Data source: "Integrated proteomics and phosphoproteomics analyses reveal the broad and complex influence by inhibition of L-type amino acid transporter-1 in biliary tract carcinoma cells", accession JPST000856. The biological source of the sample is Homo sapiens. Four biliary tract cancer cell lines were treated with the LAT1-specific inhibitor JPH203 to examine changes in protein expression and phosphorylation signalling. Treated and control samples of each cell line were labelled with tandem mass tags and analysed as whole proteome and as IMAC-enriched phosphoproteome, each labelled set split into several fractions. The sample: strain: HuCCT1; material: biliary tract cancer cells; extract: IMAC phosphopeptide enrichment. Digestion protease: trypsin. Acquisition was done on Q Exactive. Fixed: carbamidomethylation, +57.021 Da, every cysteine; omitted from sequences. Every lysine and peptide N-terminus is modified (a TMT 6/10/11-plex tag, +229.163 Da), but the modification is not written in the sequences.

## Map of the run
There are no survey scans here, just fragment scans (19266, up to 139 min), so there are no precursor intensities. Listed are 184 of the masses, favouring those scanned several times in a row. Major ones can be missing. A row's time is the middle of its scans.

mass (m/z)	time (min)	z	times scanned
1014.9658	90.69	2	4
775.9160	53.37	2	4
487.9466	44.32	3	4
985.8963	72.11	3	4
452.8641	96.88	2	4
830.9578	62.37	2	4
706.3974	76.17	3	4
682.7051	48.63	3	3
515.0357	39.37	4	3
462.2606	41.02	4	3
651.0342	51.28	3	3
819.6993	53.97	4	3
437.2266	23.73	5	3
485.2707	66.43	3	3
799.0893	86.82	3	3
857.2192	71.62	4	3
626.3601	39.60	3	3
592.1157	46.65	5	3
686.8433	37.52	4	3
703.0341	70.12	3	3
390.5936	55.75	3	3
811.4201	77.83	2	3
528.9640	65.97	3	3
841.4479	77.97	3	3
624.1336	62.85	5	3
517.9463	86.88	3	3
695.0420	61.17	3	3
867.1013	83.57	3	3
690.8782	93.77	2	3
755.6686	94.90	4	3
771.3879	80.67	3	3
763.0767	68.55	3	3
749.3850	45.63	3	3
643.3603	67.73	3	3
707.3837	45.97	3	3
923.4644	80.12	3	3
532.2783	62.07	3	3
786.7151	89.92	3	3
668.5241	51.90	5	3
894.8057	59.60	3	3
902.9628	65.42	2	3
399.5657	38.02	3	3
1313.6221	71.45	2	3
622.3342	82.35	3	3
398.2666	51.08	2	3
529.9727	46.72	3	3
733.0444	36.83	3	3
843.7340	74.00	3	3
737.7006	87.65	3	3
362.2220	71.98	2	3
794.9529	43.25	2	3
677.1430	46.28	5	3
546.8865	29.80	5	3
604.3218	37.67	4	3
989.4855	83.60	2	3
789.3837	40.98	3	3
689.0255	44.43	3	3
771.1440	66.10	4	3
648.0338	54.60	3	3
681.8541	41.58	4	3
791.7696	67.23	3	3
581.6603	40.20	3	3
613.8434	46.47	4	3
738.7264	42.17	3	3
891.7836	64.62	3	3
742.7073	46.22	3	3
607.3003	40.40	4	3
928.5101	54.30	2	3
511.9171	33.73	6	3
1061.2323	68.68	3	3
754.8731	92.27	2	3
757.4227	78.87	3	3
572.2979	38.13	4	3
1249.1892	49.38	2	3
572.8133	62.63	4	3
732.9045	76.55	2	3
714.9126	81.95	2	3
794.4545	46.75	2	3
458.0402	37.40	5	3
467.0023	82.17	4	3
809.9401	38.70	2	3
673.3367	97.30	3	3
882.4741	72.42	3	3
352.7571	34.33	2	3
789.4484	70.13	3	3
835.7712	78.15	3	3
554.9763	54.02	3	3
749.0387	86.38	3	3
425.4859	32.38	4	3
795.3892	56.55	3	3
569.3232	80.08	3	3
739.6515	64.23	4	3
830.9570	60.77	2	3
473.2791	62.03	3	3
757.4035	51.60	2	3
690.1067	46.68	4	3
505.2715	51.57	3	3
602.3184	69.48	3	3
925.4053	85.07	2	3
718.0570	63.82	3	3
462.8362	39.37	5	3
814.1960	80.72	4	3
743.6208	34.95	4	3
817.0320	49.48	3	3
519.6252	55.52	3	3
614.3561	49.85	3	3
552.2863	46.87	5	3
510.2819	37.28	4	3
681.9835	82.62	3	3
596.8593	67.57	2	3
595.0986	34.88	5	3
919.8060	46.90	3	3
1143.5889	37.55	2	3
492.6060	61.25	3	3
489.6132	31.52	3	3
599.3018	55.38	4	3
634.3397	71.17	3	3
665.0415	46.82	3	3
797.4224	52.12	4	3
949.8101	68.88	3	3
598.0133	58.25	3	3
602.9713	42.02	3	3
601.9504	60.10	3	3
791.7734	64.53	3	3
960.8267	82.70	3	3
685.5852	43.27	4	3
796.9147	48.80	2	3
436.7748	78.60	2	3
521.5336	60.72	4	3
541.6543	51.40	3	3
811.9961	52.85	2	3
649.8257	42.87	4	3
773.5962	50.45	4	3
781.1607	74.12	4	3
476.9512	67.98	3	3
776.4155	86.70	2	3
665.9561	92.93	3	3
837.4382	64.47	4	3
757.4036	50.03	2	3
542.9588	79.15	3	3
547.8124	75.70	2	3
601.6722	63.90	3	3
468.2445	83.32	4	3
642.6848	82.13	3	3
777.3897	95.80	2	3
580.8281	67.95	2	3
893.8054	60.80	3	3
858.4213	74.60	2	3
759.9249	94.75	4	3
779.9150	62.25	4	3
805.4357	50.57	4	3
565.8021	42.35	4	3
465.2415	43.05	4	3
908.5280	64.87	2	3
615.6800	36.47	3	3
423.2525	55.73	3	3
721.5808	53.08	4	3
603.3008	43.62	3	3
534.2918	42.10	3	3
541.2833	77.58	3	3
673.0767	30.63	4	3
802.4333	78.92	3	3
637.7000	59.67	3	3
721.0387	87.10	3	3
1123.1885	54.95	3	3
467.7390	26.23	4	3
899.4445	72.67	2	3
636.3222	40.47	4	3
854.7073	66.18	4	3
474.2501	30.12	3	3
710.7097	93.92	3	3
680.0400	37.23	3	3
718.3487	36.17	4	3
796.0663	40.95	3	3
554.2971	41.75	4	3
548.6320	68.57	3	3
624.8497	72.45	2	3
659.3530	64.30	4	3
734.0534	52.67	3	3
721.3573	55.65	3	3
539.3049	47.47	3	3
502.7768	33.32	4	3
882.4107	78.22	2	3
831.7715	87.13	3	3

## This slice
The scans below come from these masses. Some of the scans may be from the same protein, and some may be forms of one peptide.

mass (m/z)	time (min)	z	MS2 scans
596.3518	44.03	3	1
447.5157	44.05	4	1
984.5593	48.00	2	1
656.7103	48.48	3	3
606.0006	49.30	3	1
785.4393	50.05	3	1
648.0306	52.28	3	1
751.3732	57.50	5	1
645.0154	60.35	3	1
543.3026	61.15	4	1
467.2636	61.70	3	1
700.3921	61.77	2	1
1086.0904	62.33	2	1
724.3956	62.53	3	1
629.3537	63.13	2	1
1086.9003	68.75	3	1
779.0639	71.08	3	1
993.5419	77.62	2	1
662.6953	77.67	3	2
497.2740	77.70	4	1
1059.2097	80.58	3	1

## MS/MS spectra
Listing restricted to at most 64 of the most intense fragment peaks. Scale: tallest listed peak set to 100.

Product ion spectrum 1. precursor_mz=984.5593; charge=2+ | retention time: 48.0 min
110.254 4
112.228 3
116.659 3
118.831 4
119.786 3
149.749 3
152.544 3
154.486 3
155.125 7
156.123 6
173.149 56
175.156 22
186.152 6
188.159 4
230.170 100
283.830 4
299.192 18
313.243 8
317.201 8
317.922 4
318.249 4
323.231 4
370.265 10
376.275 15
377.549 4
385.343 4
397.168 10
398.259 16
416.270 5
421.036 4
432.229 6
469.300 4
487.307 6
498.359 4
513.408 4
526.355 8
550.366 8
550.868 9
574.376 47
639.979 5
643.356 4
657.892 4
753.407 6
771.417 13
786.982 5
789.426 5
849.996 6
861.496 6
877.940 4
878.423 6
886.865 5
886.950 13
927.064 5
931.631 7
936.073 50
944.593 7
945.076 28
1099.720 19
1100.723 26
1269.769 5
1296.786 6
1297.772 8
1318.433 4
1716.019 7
Proposed sequence: SVAS[+79.9663]SQPAKPTK
Est. probability: 0.55
Alternative assignments: S[+79.9663]VASSQPAKPTK, probability 0.30; SVASS[+79.9663]QPAKPTK, probability 0.10
Fragment annotation (first sequence):
230.170 → intact tag
317.201 → b1+
376.275 → y1+
398.259 → b2-H2O+
416.270 → b2+
469.300 → b3-H2O+
487.307 → b3+
526.355 → internal PAK
550.366 → y6++
550.868 → y6++ iso1
574.376 → y3+
643.356 → b5-H3PO4+
771.417 → b6-H3PO4+
931.631 → y4+
1099.720 → y6+
1100.723 → y6+ iso1

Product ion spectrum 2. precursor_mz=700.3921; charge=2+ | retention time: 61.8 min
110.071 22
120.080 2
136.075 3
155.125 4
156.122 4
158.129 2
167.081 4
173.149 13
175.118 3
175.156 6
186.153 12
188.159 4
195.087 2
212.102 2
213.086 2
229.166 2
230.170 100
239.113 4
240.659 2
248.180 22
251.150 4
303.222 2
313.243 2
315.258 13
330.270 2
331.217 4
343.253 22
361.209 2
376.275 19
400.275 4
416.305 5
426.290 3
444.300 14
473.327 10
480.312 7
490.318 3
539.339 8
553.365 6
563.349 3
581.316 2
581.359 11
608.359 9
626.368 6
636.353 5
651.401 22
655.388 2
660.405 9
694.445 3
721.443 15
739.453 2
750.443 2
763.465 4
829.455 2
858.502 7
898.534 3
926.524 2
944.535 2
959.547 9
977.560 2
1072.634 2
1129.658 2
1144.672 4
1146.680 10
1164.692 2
Proposed sequence: LTHLS[+79.9663]YK
Est. probability: 0.99
Fragment annotation:
110.071 → immonium H
136.075 → immonium Y
230.170 → intact tag
239.113 → internal TH
251.150 → internal HL
315.258 → a1+
343.253 → b1+
376.275 → y1+
416.305 → a2+
426.290 → b2-H2O+
444.300 → b2+
539.339 → y2+
553.365 → a3+
563.349 → b3-H2O+
581.359 → b3+
608.359 → y3-H3PO4+
651.401 → precursor-H3PO4++
694.445 → b4+
721.443 → y4-H3PO4+
763.465 → b5-H3PO4+
858.502 → y5-H3PO4+
926.524 → b6-H3PO4+
959.547 → y6-H3PO4+

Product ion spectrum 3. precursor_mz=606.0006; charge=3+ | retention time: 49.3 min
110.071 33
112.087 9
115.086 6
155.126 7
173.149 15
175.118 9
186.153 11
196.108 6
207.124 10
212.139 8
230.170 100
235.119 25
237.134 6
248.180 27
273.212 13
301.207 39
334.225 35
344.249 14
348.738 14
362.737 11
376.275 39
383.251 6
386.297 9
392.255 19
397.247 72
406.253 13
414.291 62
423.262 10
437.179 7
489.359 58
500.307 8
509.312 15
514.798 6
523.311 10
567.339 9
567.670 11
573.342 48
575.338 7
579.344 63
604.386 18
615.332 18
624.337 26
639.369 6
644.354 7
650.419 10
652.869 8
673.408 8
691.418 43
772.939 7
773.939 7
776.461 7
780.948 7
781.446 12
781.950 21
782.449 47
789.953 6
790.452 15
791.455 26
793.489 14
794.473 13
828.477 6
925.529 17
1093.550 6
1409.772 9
Proposed sequence: ALPRGS[+79.9663]PHSDLK
Est. probability: 0.99
Fragment annotation:
110.071 → immonium H
112.087 → immonium R-NH3
207.124 → internal PH-CO
230.170 → intact tag
235.119 → internal PH
273.212 → a1+
301.207 → b1+
334.225 → b4++
362.737 → b5++
376.275 → y1+
386.297 → a2+
397.247 → b6-H3PO4++
414.291 → b2+
437.179 → internal PHSD
489.359 → y2+
573.342 → precursor-H3PO4+++
604.386 → y3+
615.332 → b10-H3PO4++
650.419 → b4-NH3+
652.869 → y10-H3PO4++
673.408 → y4-H2O+
691.418 → y4+
793.489 → b6-H3PO4+
828.477 → y5+
925.529 → y6+

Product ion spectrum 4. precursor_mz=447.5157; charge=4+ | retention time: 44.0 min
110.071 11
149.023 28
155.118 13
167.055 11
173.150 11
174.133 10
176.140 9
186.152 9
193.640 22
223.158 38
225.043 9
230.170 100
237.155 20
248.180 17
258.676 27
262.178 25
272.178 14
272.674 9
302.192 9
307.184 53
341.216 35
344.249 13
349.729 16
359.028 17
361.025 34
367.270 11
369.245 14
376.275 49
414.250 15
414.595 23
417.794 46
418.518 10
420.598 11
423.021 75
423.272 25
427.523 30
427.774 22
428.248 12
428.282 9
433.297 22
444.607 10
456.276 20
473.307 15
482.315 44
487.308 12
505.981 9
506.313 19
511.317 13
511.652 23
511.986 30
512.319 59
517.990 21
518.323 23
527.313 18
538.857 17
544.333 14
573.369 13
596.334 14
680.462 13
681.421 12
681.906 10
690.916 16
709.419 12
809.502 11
Proposed sequence: RSAS[+79.9663]LETKK
Est. probability: 0.99
Fragment annotation:
193.640 → b1++
230.170 → intact tag
237.155 → b2++
272.674 → b3++
307.184 → b4-H3PO4++
367.270 → y2++
376.275 → y1+
417.794 → y3++
423.021 → precursor-H3PO4++++
423.272 → precursor-H3PO4++++ iso1
428.248 → b6-H3PO4++
456.276 → b2-NH3+
473.307 → b2+
482.315 → y4++
527.313 → b3-NH3+
538.857 → y5++
573.369 → y6-H3PO4++

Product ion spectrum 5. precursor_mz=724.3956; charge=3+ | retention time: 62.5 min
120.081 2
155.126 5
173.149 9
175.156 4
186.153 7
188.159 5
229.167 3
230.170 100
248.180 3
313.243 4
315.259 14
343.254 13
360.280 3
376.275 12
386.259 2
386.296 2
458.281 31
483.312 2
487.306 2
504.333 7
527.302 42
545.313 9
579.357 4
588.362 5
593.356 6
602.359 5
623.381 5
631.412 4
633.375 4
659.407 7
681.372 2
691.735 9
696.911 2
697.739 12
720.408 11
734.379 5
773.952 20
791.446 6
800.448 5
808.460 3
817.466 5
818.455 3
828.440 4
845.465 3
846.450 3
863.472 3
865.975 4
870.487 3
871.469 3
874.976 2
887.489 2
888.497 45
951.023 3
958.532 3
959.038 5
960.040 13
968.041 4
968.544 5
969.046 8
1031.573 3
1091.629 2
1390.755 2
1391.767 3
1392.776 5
Proposed sequence: IDSPGFKPAS[+79.9663]Q[+0.9840]QK
Est. probability: 0.90
Fragment annotation:
120.081 → immonium F
230.170 → intact tag
315.259 → a1+
343.254 → b1+
376.275 → y1+
458.281 → b2+
487.306 → y2-NH3+
504.333 → y2+
527.302 → b3-H2O+
545.313 → b3+
593.356 → b7-H2O++
602.359 → b7++
633.375 → y3+
659.407 → internal PGFK
681.372 → b5-H2O+
691.735 → precursor-H3PO4+++
808.460 → y11-H3PO4++
818.455 → a6+
828.440 → b6-H2O+
846.450 → b6+
865.975 → y12-H3PO4++
870.487 → y6-H3PO4+

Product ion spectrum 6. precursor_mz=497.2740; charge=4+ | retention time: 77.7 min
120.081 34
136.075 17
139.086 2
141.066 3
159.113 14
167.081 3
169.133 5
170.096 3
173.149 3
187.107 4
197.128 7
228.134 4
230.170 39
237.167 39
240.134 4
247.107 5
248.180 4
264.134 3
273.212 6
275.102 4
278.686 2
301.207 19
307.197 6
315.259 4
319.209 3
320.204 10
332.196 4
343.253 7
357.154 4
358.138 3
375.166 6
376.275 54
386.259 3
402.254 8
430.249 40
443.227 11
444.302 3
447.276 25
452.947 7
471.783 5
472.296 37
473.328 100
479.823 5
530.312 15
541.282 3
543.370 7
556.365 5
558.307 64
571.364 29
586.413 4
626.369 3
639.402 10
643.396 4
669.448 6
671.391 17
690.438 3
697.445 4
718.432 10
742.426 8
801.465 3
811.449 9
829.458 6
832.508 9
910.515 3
Proposed sequence: AEQLASVQYT[+79.9663]LPK
Est. probability: 0.95
Fragment annotation:
136.075 → immonium Y
159.113 → internal SV-CO
187.107 → internal SV
228.134 → internal VQ
230.170 → intact tag
237.167 → y2++
273.212 → a1+
301.207 → b1+
376.275 → y1+
402.254 → a2+
430.249 → b2+
473.328 → y2+
530.312 → a3+
541.282 → b3-NH3+
558.307 → b3+
586.413 → y3+
643.396 → a4+
669.448 → y4-H3PO4+
671.391 → b4+
742.426 → b5+
801.465 → a6+
811.449 → b6-H2O+
829.458 → b6+
832.508 → y5-H3PO4+
910.515 → b7-H2O+

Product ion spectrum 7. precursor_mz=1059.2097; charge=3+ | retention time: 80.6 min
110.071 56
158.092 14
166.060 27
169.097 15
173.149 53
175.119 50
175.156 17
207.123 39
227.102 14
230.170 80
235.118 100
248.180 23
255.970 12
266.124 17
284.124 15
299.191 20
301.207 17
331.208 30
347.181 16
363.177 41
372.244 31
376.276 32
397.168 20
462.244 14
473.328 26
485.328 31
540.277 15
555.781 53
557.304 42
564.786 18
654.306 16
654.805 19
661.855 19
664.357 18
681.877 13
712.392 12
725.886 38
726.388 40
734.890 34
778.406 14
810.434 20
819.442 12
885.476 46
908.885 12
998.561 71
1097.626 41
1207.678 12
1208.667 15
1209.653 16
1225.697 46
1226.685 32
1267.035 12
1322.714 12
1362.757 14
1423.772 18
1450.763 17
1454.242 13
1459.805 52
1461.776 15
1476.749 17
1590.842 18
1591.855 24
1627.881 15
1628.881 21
Proposed sequence: S[+79.9663]PNREWEVLQPAPHQVITNLPEGVR
Est. probability: 0.99
Fragment annotation:
110.071 → immonium H
158.092 → y1-NH3+
169.097 → internal PA
175.119 → y1+
207.123 → internal PH-CO
227.102 → internal PE
230.170 → intact tag
235.118 → internal PH
266.124 → internal HQ
284.124 → internal PEG
331.208 → y3+
363.177 → internal PHQ
397.168 → b1+
462.244 → internal PHQV
540.277 → y5-NH3+
555.781 → b7-H3PO4++
557.304 → y5+
654.306 → b8++
654.805 → b8++ iso1
661.855 → b9-H3PO4++
681.877 → y12++
725.886 → b10-H3PO4++
726.388 → b10-H3PO4++ iso1
885.476 → y8+
998.561 → y9+
1097.626 → y10+
1207.678 → y11-H2O+
1208.667 → y11-NH3+
1225.697 → y11+
1322.714 → b9-H3PO4+
1362.757 → y12+
1450.763 → b10-H3PO4+
1459.805 → y13+
1627.881 → y15+
1628.881 → y15+ iso1

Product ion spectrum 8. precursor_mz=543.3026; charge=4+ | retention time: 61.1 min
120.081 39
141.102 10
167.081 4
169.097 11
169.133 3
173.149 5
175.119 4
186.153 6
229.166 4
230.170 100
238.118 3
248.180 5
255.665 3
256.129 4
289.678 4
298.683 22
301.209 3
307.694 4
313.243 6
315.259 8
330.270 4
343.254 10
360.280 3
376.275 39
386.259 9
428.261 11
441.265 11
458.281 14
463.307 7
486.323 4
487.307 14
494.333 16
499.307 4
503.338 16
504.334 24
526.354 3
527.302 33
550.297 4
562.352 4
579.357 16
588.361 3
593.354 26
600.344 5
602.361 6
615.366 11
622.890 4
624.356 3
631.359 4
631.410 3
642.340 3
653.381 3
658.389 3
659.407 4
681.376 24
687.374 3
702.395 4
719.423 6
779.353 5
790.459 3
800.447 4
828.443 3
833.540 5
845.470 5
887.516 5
Compared with scan 5, the neutral mass is about 0.98 Da lighter. The peaks in common include that scan's b1+, b2+, y1+ and y2+.
Proposed sequence: IDS[+79.9663]PGFKPASQQK
Est. probability: 0.99
Fragment annotation:
120.081 → immonium F
141.102 → internal PA-CO
169.097 → internal PA
230.170 → intact tag
238.118 → internal PAS-H2O
256.129 → internal PAS
315.259 → a1+
343.254 → b1+
376.275 → y1+
458.281 → b2+
486.323 → y2-H2O+
487.307 → y2-NH3+
504.334 → y2+
526.354 → internal KPA
527.302 → b3-H3PO4+
562.352 → internal GFK
593.354 → b7-H3PO4++
615.366 → y3-NH3+
622.890 → y7++
624.356 → b4-H3PO4+
642.340 → b7++
659.407 → internal PGFK
681.376 → b5-H3PO4+
702.395 → y4-NH3+
719.423 → y4+
779.353 → b5+
790.459 → y5+
828.443 → b6-H3PO4+
887.516 → y6+

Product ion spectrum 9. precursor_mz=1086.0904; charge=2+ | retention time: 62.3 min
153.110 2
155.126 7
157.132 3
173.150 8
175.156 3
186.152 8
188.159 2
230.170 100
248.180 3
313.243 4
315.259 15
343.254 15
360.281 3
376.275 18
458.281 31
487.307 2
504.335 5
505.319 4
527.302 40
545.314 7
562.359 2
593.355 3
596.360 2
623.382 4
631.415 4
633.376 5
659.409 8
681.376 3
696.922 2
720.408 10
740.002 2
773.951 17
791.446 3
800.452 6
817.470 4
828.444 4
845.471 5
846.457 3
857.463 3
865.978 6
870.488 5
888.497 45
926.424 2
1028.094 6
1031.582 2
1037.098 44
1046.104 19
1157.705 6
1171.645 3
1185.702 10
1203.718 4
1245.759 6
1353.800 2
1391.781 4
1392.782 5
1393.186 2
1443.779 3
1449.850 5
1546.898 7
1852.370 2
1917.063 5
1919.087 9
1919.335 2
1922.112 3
Proposed sequence: IDSPGFKPAS[+79.9663]Q[+0.9840]QK
Est. probability: 0.40
Alternative assignments: IDSPGFKPAS[+79.9663]QQ[+0.9840]K, probability 0.40; IDS[+79.9663]PGFKPASQQK selected as M+1, probability 0.05
Fragment annotation (first sequence):
230.170 → intact tag
315.259 → a1+
343.254 → b1+
376.275 → y1+
458.281 → b2+
487.307 → y2-NH3+
504.335 → y2+
527.302 → b3-H2O+
545.314 → b3+
562.359 → internal GFK
593.355 → b7-H2O++
633.376 → y3+
659.409 → internal PGFK
681.376 → b5-H2O+
828.444 → b6-H2O+
846.457 → b6+
857.463 → y11++
865.978 → y12-H3PO4++
870.488 → y6-H3PO4+
1037.098 → precursor-H3PO4++
1185.702 → b7-H2O+
1203.718 → b7+
1353.800 → b9-H2O+

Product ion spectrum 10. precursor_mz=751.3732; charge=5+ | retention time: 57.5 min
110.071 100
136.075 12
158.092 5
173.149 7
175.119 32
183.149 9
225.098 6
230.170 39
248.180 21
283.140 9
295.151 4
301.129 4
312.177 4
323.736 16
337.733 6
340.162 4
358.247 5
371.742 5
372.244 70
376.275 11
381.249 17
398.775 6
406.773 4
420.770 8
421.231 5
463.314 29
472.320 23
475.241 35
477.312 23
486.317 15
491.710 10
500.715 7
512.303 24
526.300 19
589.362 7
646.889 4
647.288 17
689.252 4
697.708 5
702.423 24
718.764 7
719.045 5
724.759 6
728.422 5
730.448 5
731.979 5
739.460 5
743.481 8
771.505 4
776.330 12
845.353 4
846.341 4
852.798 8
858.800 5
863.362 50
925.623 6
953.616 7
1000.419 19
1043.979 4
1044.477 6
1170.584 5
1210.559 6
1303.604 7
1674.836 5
Proposed sequence: SKS[+79.9663]PIPGQGYLGTERPSSVSSVHSEGDYHR
Est. probability: 0.95
Fragment annotation:
110.071 → immonium H
136.075 → immonium Y
158.092 → y1-NH3+
175.119 → y1+
225.098 → internal HS
230.170 → intact tag
283.140 → internal PGQ
295.151 → y2-NH3+
301.129 → internal YH
312.177 → y2+
337.733 → b2++
340.162 → internal PGQG
372.244 → b3-H3PO4++
420.770 → b4-H3PO4++
421.231 → b3++
475.241 → y3+
477.312 → b5-H3PO4++
491.710 → y8-H2O++
500.715 → y8++
526.300 → b5++
646.889 → b9-H3PO4++
647.288 → y5+
728.422 → b10-H3PO4++
743.481 → b3-H3PO4+
776.330 → y6+
845.353 → y7-H2O+
846.341 → y7-NH3+
863.362 → y7+
953.616 → b5-H3PO4+
1000.419 → y8+
1043.979 → y19++
1044.477 → y19++ iso1
1210.559 → y22++

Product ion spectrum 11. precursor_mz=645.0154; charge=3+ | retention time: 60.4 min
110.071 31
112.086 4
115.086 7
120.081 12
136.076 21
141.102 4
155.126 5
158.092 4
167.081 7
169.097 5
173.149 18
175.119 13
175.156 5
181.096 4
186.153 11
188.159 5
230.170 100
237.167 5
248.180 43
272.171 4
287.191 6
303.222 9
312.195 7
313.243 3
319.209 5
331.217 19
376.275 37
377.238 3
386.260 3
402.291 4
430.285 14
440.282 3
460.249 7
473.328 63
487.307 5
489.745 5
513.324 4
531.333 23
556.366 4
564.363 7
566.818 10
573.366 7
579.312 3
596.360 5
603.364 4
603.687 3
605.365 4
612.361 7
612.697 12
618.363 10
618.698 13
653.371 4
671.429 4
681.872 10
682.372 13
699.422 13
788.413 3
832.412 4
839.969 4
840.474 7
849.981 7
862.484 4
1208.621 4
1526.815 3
Proposed sequence: TVTPAYNRFT[+79.9663]PK
Est. probability: 0.99
Fragment annotation:
112.086 → immonium R-NH3
120.081 → immonium F
136.076 → immonium Y
230.170 → intact tag
237.167 → y2++
303.222 → a1+
331.217 → b1+
376.275 → y1+
402.291 → a2+
430.285 → b2+
473.328 → y2+
513.324 → b3-H2O+
531.333 → b3+
556.366 → y3-H3PO4+
566.818 → b8++
612.361 → precursor-H3PO4+++
612.697 → precursor-H3PO4+++ iso1
671.429 → a5+
681.872 → b10-H3PO4++
682.372 → b10-H3PO4++ iso1
699.422 → b5+
862.484 → b6+

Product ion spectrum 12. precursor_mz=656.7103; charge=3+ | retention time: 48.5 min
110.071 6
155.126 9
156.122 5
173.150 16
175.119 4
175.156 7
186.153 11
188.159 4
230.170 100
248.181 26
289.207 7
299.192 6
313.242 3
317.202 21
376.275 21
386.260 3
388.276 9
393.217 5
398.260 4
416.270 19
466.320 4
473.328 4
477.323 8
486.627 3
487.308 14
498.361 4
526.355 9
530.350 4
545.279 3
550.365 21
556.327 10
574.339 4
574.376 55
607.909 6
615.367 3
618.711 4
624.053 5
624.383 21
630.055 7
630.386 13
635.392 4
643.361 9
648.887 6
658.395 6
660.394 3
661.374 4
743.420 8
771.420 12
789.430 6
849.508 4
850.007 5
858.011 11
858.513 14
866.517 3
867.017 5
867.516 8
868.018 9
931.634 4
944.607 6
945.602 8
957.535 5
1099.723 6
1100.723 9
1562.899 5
Proposed sequence: SVASS[+79.9663]QPAKPTK
Est. probability: 0.90
Alternative assignments: SVAS[+79.9663]SQPAKPTK, probability 0.10
Fragment annotation (first sequence):
230.170 → intact tag
289.207 → a1+
317.202 → b1+
376.275 → y1+
388.276 → a2+
398.260 → b2-H2O+
416.270 → b2+
466.320 → y4++
477.323 → y2+
487.308 → b3+
526.355 → internal PAK
550.365 → y6++
556.327 → b4-H2O+
574.339 → b4+
574.376 → y3+
624.053 → precursor-H3PO4+++
643.361 → b5-H3PO4+
648.887 → b9-H3PO4++
771.420 → b6-H3PO4+
931.634 → y4+
1099.723 → y6+
1100.723 → y6+ iso1

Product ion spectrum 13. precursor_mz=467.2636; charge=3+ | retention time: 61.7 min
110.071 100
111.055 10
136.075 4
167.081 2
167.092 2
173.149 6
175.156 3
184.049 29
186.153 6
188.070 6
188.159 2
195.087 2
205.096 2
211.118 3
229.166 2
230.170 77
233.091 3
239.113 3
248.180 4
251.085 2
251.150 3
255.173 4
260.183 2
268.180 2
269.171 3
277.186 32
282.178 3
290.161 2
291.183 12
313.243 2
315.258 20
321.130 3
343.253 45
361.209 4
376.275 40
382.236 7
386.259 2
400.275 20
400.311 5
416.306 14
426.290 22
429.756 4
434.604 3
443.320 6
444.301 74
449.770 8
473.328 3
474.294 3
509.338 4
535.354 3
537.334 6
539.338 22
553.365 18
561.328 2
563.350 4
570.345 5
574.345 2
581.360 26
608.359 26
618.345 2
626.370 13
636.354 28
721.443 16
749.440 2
The same neutral mass as scan 2, in a different charge state and at about the same time. Recurring here: scan 2's b1+, b2+, b3+, y1+ and y2+.
Proposed sequence: LTHLS[+79.9663]YK
Est. probability: 0.90
Fragment annotation:
110.071 → immonium H
136.075 → immonium Y
211.118 → internal TH-CO
230.170 → intact tag
239.113 → internal TH
251.150 → internal HL
282.178 → b3-H2O++
291.183 → b3++
315.258 → a1+
343.253 → b1+
376.275 → y1+
382.236 → b5-H3PO4++
416.306 → a2+
426.290 → b2-H2O+
429.756 → y5-H3PO4++
434.604 → precursor-H3PO4+++
444.301 → b2+
539.338 → y2+
553.365 → a3+
563.350 → b3-H2O+
581.360 → b3+
608.359 → y3-H3PO4+
721.443 → y4-H3PO4+

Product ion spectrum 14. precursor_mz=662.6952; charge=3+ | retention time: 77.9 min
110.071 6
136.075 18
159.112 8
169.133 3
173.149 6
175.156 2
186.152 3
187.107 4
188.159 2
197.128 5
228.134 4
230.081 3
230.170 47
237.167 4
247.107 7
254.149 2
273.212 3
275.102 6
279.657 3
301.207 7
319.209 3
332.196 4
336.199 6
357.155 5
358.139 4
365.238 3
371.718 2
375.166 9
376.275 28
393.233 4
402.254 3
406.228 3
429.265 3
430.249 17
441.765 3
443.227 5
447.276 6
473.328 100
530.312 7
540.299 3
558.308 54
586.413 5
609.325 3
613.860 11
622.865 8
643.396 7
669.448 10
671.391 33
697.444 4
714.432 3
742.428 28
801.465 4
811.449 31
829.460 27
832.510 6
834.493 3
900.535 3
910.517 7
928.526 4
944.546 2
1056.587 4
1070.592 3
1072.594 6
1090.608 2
Same neutral mass as scan 6, in a different charge state and at about the same time. Shared peaks include scan 6's b3+, b4+, b5+, b6+, y1+, y2+, y2++ and y3+.
Proposed sequence: AEQLASVQYT[+79.9663]LPK
Est. probability: 0.98
Fragment annotation:
136.075 → immonium Y
159.112 → internal SV-CO
187.107 → internal SV
228.134 → internal VQ
230.170 → intact tag
237.167 → y2++
273.212 → a1+
301.207 → b1+
376.275 → y1+
402.254 → a2+
430.249 → b2+
473.328 → y2+
530.312 → a3+
540.299 → b3-H2O+
558.308 → b3+
586.413 → y3+
643.396 → a4+
669.448 → y4-H3PO4+
671.391 → b4+
714.432 → a5+
742.428 → b5+
801.465 → a6+
811.449 → b6-H2O+
829.460 → b6+
832.510 → y5-H3PO4+
900.535 → a7+
910.517 → b7-H2O+
928.526 → b7+
1056.587 → b8+

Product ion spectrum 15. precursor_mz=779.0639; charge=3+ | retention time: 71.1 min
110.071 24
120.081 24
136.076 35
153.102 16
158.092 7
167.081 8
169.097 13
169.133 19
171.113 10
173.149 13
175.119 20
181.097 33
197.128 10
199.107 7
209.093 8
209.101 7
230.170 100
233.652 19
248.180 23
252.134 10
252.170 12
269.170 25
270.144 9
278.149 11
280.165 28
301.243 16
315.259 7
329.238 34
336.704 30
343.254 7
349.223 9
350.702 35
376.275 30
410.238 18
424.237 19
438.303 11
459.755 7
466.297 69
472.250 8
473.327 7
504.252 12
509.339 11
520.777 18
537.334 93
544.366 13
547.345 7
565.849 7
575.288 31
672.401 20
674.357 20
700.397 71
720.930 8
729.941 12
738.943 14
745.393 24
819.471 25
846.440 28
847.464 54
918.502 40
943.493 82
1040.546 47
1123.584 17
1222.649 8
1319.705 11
Proposed sequence: VHAYFAPVT[+79.9663]PPTAVAGSGQR
Est. probability: 0.99
Fragment annotation:
110.071 → immonium H
120.081 → immonium F
136.076 → immonium Y
158.092 → y1-NH3+
169.097 → internal AP
169.133 → internal PV-CO
171.113 → internal AV
175.119 → y1+
181.097 → internal PT-H2O
197.128 → internal PV
199.107 → internal PT
209.101 → internal HA
230.170 → intact tag
233.652 → b2++
252.134 → internal PTA-H2O
269.170 → b3++
270.144 → internal PTA
301.243 → a1+
329.238 → b1+
350.702 → b4++
424.237 → b5++
438.303 → a2+
459.755 → b6++
466.297 → b2+
472.250 → y10++
504.252 → y5+
509.339 → a3+
520.777 → y11++
537.334 → b3+
575.288 → y6+
672.401 → a4+
674.357 → y7+
700.397 → b4+
745.393 → y8+
819.471 → a5+
846.440 → y9+
847.464 → b5+
918.502 → b6+
943.493 → y10+
1040.546 → y11+
1123.584 → y12-H3PO4+
1222.649 → y13-H3PO4+
1319.705 → y14-H3PO4+

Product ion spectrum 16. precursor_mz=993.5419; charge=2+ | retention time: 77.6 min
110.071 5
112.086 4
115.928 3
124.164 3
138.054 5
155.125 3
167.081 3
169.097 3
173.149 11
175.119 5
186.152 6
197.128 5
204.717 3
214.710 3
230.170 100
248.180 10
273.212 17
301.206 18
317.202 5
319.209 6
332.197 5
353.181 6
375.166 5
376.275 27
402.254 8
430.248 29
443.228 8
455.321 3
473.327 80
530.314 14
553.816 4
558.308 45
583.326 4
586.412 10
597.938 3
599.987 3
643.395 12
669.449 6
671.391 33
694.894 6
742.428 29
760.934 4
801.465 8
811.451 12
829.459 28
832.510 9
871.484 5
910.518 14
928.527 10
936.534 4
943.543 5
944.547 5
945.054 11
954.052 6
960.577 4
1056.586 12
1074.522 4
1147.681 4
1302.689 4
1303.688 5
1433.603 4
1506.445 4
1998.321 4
The same neutral mass as scan 6, at another charge and at about the same time. The peaks in common include scan 6's b2+, b3+, b4+, b5+, b6+, y1+, y2+ and y3+.
Proposed sequence: AEQLASVQYT[+79.9663]LPK
Est. probability: 0.99
Fragment annotation:
230.170 → intact tag
273.212 → a1+
301.206 → b1+
376.275 → y1+
402.254 → a2+
430.248 → b2+
473.327 → y2+
530.314 → a3+
558.308 → b3+
586.412 → y3+
643.395 → a4+
669.449 → y4-H3PO4+
671.391 → b4+
742.428 → b5+
801.465 → a6+
811.451 → b6-H2O+
829.459 → b6+
832.510 → y5-H3PO4+
910.518 → b7-H2O+
928.527 → b7+
944.547 → precursor-H3PO4++
945.054 → precursor-H3PO4++ iso1
960.577 → y6-H3PO4+
1056.586 → b8+
1302.689 → b10-H3PO4+
1303.688 → b10-H3PO4+ iso1

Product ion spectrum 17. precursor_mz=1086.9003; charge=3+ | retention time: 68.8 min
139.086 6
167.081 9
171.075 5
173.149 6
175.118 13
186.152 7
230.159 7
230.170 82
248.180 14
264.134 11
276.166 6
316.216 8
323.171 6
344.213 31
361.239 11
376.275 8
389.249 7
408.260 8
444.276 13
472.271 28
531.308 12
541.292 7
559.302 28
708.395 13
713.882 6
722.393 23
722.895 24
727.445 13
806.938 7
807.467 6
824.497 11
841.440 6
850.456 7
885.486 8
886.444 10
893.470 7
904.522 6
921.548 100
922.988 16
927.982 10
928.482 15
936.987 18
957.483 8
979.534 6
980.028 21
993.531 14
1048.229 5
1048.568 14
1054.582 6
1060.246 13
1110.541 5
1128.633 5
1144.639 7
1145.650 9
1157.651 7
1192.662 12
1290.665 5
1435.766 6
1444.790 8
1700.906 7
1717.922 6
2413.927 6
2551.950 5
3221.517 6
Proposed sequence: no reliable match

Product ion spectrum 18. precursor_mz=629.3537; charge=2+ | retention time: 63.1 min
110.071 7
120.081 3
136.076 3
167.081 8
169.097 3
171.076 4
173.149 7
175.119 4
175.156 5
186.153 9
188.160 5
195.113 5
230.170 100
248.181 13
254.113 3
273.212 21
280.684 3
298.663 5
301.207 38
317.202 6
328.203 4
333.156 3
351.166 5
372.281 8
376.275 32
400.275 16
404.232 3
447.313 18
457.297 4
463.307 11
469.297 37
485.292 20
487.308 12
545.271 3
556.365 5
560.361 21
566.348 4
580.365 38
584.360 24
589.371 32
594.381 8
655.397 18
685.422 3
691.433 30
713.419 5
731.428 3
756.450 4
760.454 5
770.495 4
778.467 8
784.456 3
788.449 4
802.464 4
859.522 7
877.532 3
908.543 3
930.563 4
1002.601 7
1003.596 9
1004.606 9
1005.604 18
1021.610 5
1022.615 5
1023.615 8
Proposed sequence: AVS[+79.9663]PFAK
Est. probability: 0.99
Fragment annotation:
120.081 → immonium F
230.170 → intact tag
273.212 → a1+
301.207 → b1+
372.281 → a2+
376.275 → y1+
400.275 → b2+
447.313 → y2+
469.297 → b3-H3PO4+
566.348 → b4-H3PO4+
580.365 → precursor-H3PO4++
594.381 → y3+
691.433 → y4+
713.419 → b5-H3PO4+
760.454 → y5-H3PO4+
784.456 → b6-H3PO4+
859.522 → y6-H3PO4+

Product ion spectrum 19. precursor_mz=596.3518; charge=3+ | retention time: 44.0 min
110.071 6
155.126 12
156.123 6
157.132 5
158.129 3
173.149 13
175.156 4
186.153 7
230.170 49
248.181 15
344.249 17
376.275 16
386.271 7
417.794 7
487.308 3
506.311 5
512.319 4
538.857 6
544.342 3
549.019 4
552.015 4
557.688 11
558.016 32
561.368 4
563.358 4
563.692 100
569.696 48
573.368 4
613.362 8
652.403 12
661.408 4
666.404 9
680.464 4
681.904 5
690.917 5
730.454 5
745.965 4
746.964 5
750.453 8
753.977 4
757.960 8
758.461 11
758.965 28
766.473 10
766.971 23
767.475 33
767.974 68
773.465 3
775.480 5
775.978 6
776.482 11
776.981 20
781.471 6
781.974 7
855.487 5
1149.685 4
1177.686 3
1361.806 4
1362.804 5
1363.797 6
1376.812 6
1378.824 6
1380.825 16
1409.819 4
Same neutral mass as scan 4, in a different charge state and at about the same time. The peaks in common include that scan's y1+, y3++ and y5++.
Proposed sequence: RSAS[+79.9663]LETKK
Est. probability: 0.98
Fragment annotation:
230.170 → intact tag
376.275 → y1+
386.271 → b1+
417.794 → y3++
538.857 → y5++
544.342 → b3+
563.692 → precursor-H3PO4+++
573.368 → y6-H3PO4++
613.362 → b4-H3PO4+
652.403 → y8-H3PO4++
855.487 → b6-H3PO4+

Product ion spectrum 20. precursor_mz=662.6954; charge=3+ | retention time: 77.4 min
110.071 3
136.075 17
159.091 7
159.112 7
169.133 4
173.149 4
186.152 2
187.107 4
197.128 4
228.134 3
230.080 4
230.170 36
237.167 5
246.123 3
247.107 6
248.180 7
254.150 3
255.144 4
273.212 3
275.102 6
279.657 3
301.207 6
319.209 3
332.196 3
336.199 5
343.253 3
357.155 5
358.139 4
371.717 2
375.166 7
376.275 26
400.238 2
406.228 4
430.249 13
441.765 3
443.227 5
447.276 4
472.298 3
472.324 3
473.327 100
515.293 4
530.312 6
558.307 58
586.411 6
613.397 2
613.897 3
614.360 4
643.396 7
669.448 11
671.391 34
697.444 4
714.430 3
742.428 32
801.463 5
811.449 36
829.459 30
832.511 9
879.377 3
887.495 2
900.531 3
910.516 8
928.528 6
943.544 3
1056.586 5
The same precursor as scan 14. Recurring here: that scan's b5+, b6+, b7+, b8+, y1+, y2+, y2++ and y3+.
Proposed sequence: AEQLASVQYT[+79.9663]LPK
Est. probability: 0.99
Fragment annotation:
136.075 → immonium Y
159.112 → internal SV-CO
187.107 → internal SV
228.134 → internal VQ
230.170 → intact tag
237.167 → y2++
273.212 → a1+
301.207 → b1+
376.275 → y1+
430.249 → b2+
473.327 → y2+
530.312 → a3+
558.307 → b3+
586.411 → y3+
643.396 → a4+
669.448 → y4-H3PO4+
671.391 → b4+
714.430 → a5+
742.428 → b5+
801.463 → a6+
811.449 → b6-H2O+
829.459 → b6+
832.511 → y5-H3PO4+
900.531 → a7+
910.516 → b7-H2O+
928.528 → b7+
1056.586 → b8+

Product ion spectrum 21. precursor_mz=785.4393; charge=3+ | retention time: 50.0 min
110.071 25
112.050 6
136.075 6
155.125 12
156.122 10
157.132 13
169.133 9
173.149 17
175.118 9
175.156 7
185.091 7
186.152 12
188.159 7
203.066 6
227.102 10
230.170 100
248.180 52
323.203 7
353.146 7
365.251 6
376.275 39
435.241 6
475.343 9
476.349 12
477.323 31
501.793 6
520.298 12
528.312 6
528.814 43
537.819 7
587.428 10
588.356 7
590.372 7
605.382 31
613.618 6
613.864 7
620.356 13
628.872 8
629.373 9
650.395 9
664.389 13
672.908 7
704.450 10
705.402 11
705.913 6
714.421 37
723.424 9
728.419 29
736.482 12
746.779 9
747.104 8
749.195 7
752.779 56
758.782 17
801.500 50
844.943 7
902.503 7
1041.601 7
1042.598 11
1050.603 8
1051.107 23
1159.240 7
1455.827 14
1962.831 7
Proposed sequence: KS[+79.9663]REDLSAQPVQTK
Est. probability: 0.55
Alternative assignments: KSREDLS[+79.9663]AQPVQTK, probability 0.45
Fragment annotation (first sequence):
230.170 → intact tag
376.275 → y1+
477.323 → y2+
528.814 → b5-H3PO4++
587.428 → b1+
588.356 → y3-NH3+
605.382 → y3+
628.872 → b7-H3PO4++
629.373 → b7-H3PO4++ iso1
664.389 → b8-H3PO4++
704.450 → y4+
728.419 → b9-H3PO4++
752.779 → precursor-H3PO4+++
801.500 → y5+
1455.827 → b9-H3PO4+

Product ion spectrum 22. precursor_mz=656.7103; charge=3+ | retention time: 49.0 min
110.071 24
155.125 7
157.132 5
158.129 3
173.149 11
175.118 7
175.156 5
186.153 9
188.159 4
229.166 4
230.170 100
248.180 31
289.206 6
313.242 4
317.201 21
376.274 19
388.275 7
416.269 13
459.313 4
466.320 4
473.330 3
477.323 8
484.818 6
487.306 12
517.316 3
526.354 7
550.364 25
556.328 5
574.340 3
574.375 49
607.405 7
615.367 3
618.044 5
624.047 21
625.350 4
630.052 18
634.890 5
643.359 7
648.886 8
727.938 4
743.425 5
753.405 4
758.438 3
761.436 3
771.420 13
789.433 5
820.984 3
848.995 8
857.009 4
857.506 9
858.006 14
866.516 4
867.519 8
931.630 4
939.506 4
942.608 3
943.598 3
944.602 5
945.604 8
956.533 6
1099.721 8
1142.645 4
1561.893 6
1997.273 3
The same precursor as scan 12. Shared peaks include scan 12's b4+, y1+, y2+, y3+, y4+, y4++, y6+ and y6++.
Proposed sequence: SVASS[+79.9663]QPAKPTK
Est. probability: 0.90
Alternative assignments: SVAS[+79.9663]SQPAKPTK, probability 0.10
Fragment annotation (first sequence):
230.170 → intact tag
289.206 → a1+
317.201 → b1+
376.274 → y1+
388.275 → a2+
416.269 → b2+
459.313 → a3+
466.320 → y4++
477.323 → y2+
487.306 → b3+
526.354 → internal PAK
550.364 → y6++
556.328 → b4-H2O+
574.340 → b4+
574.375 → y3+
624.047 → precursor-H3PO4+++
643.359 → b5-H3PO4+
648.886 → b9-H3PO4++
727.938 → y10-H3PO4++
771.420 → b6-H3PO4+
931.630 → y4+
939.506 → b8-H3PO4+
1099.721 → y6+

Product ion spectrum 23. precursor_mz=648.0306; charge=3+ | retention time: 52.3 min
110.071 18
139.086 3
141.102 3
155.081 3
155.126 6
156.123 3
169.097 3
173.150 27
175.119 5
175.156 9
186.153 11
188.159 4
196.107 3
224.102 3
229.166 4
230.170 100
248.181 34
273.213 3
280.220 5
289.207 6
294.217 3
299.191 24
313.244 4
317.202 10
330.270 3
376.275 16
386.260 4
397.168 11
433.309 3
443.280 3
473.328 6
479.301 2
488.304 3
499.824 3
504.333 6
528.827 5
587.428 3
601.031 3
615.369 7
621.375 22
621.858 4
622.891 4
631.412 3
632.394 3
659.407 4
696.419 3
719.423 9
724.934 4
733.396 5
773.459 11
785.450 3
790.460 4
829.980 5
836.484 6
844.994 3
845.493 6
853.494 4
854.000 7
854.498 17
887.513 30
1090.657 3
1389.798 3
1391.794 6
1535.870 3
Against scan 8, the neutral mass is about 228.11 Da lighter. Recurring here: that scan's y1+, y2+, y4+, y5+, y6+ and y7++.
Proposed sequence: S[+79.9663]PGFKPASQQK
Est. probability: 0.99
Fragment annotation:
230.170 → intact tag
376.275 → y1+
397.168 → b1+
479.301 → b5-H3PO4++
504.333 → y2+
615.369 → precursor-H3PO4+++
622.891 → y7++
632.394 → y3+
659.407 → internal PGFK
696.419 → y8++
719.423 → y4+
724.934 → y9++
773.459 → y10++
790.460 → y5+
887.513 → y6+

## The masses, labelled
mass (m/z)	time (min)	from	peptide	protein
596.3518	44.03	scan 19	RSAS[+79.9663]LETKK	TJP1
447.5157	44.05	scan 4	RSAS[+79.9663]LETKK	TJP1
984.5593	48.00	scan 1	SVAS[+79.9663]SQPAKPTK (site uncertain)	TJP1
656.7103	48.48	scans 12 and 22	SVASS[+79.9663]QPAKPTK (site uncertain)	TJP1
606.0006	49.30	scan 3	ALPRGS[+79.9663]PHSDLK	NCOR1
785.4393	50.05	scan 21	KS[+79.9663]REDLSAQPVQTK (site uncertain)	TJP1
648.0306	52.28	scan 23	S[+79.9663]PGFKPASQQK	TJP1
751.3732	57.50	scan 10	SKS[+79.9663]PIPGQGYLGTERPSSVSSVHSEGDYHR	NCOR1
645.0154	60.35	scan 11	TVTPAYNRFT[+79.9663]PK	TJP1
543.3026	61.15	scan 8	IDS[+79.9663]PGFKPASQQK	TJP1
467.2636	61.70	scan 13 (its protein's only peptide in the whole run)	LTHLS[+79.9663]YK	LRATD2 (rests on one peptide)
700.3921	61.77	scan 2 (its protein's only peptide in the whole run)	LTHLS[+79.9663]YK	LRATD2 (rests on one peptide)
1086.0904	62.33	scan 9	IDSPGFKPAS[+79.9663]Q[+0.9840]QK (modification uncertain)	TJP1
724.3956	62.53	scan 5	IDSPGFKPAS[+79.9663]Q[+0.9840]QK	TJP1
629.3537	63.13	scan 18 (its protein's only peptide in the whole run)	AVS[+79.9663]PFAK	INPP5F (rests on one peptide)
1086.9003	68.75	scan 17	unlabelled	-
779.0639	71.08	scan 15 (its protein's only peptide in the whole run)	VHAYFAPVT[+79.9663]PPTAVAGSGQR	FBXL2 (rests on one peptide)
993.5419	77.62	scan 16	AEQLASVQYT[+79.9663]LPK	TJP1
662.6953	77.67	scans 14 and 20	AEQLASVQYT[+79.9663]LPK	TJP1
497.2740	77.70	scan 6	AEQLASVQYT[+79.9663]LPK	TJP1
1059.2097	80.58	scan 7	S[+79.9663]PNREWEVLQPAPHQVITNLPEGVR	NCOR1

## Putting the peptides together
- Scans 1, 4, 5, 6, 8, 9, 11, 12, 14, 16, 19, 20, 21, 22 and 23: 7 peptides of Tight junction protein 1 (TJP1, Q07157). These scans cover residues 175-186, 580-592, 616-629, 910-922, 1275-1283 and 1519-1530 of its 1748 residues.
- Scans 3, 7 and 10: 3 peptides of Nuclear receptor corepressor 1 (NCOR1, O75376). These scans cover residues 999-1023, 1276-1287 and 2335-2364 of its 2440 residues.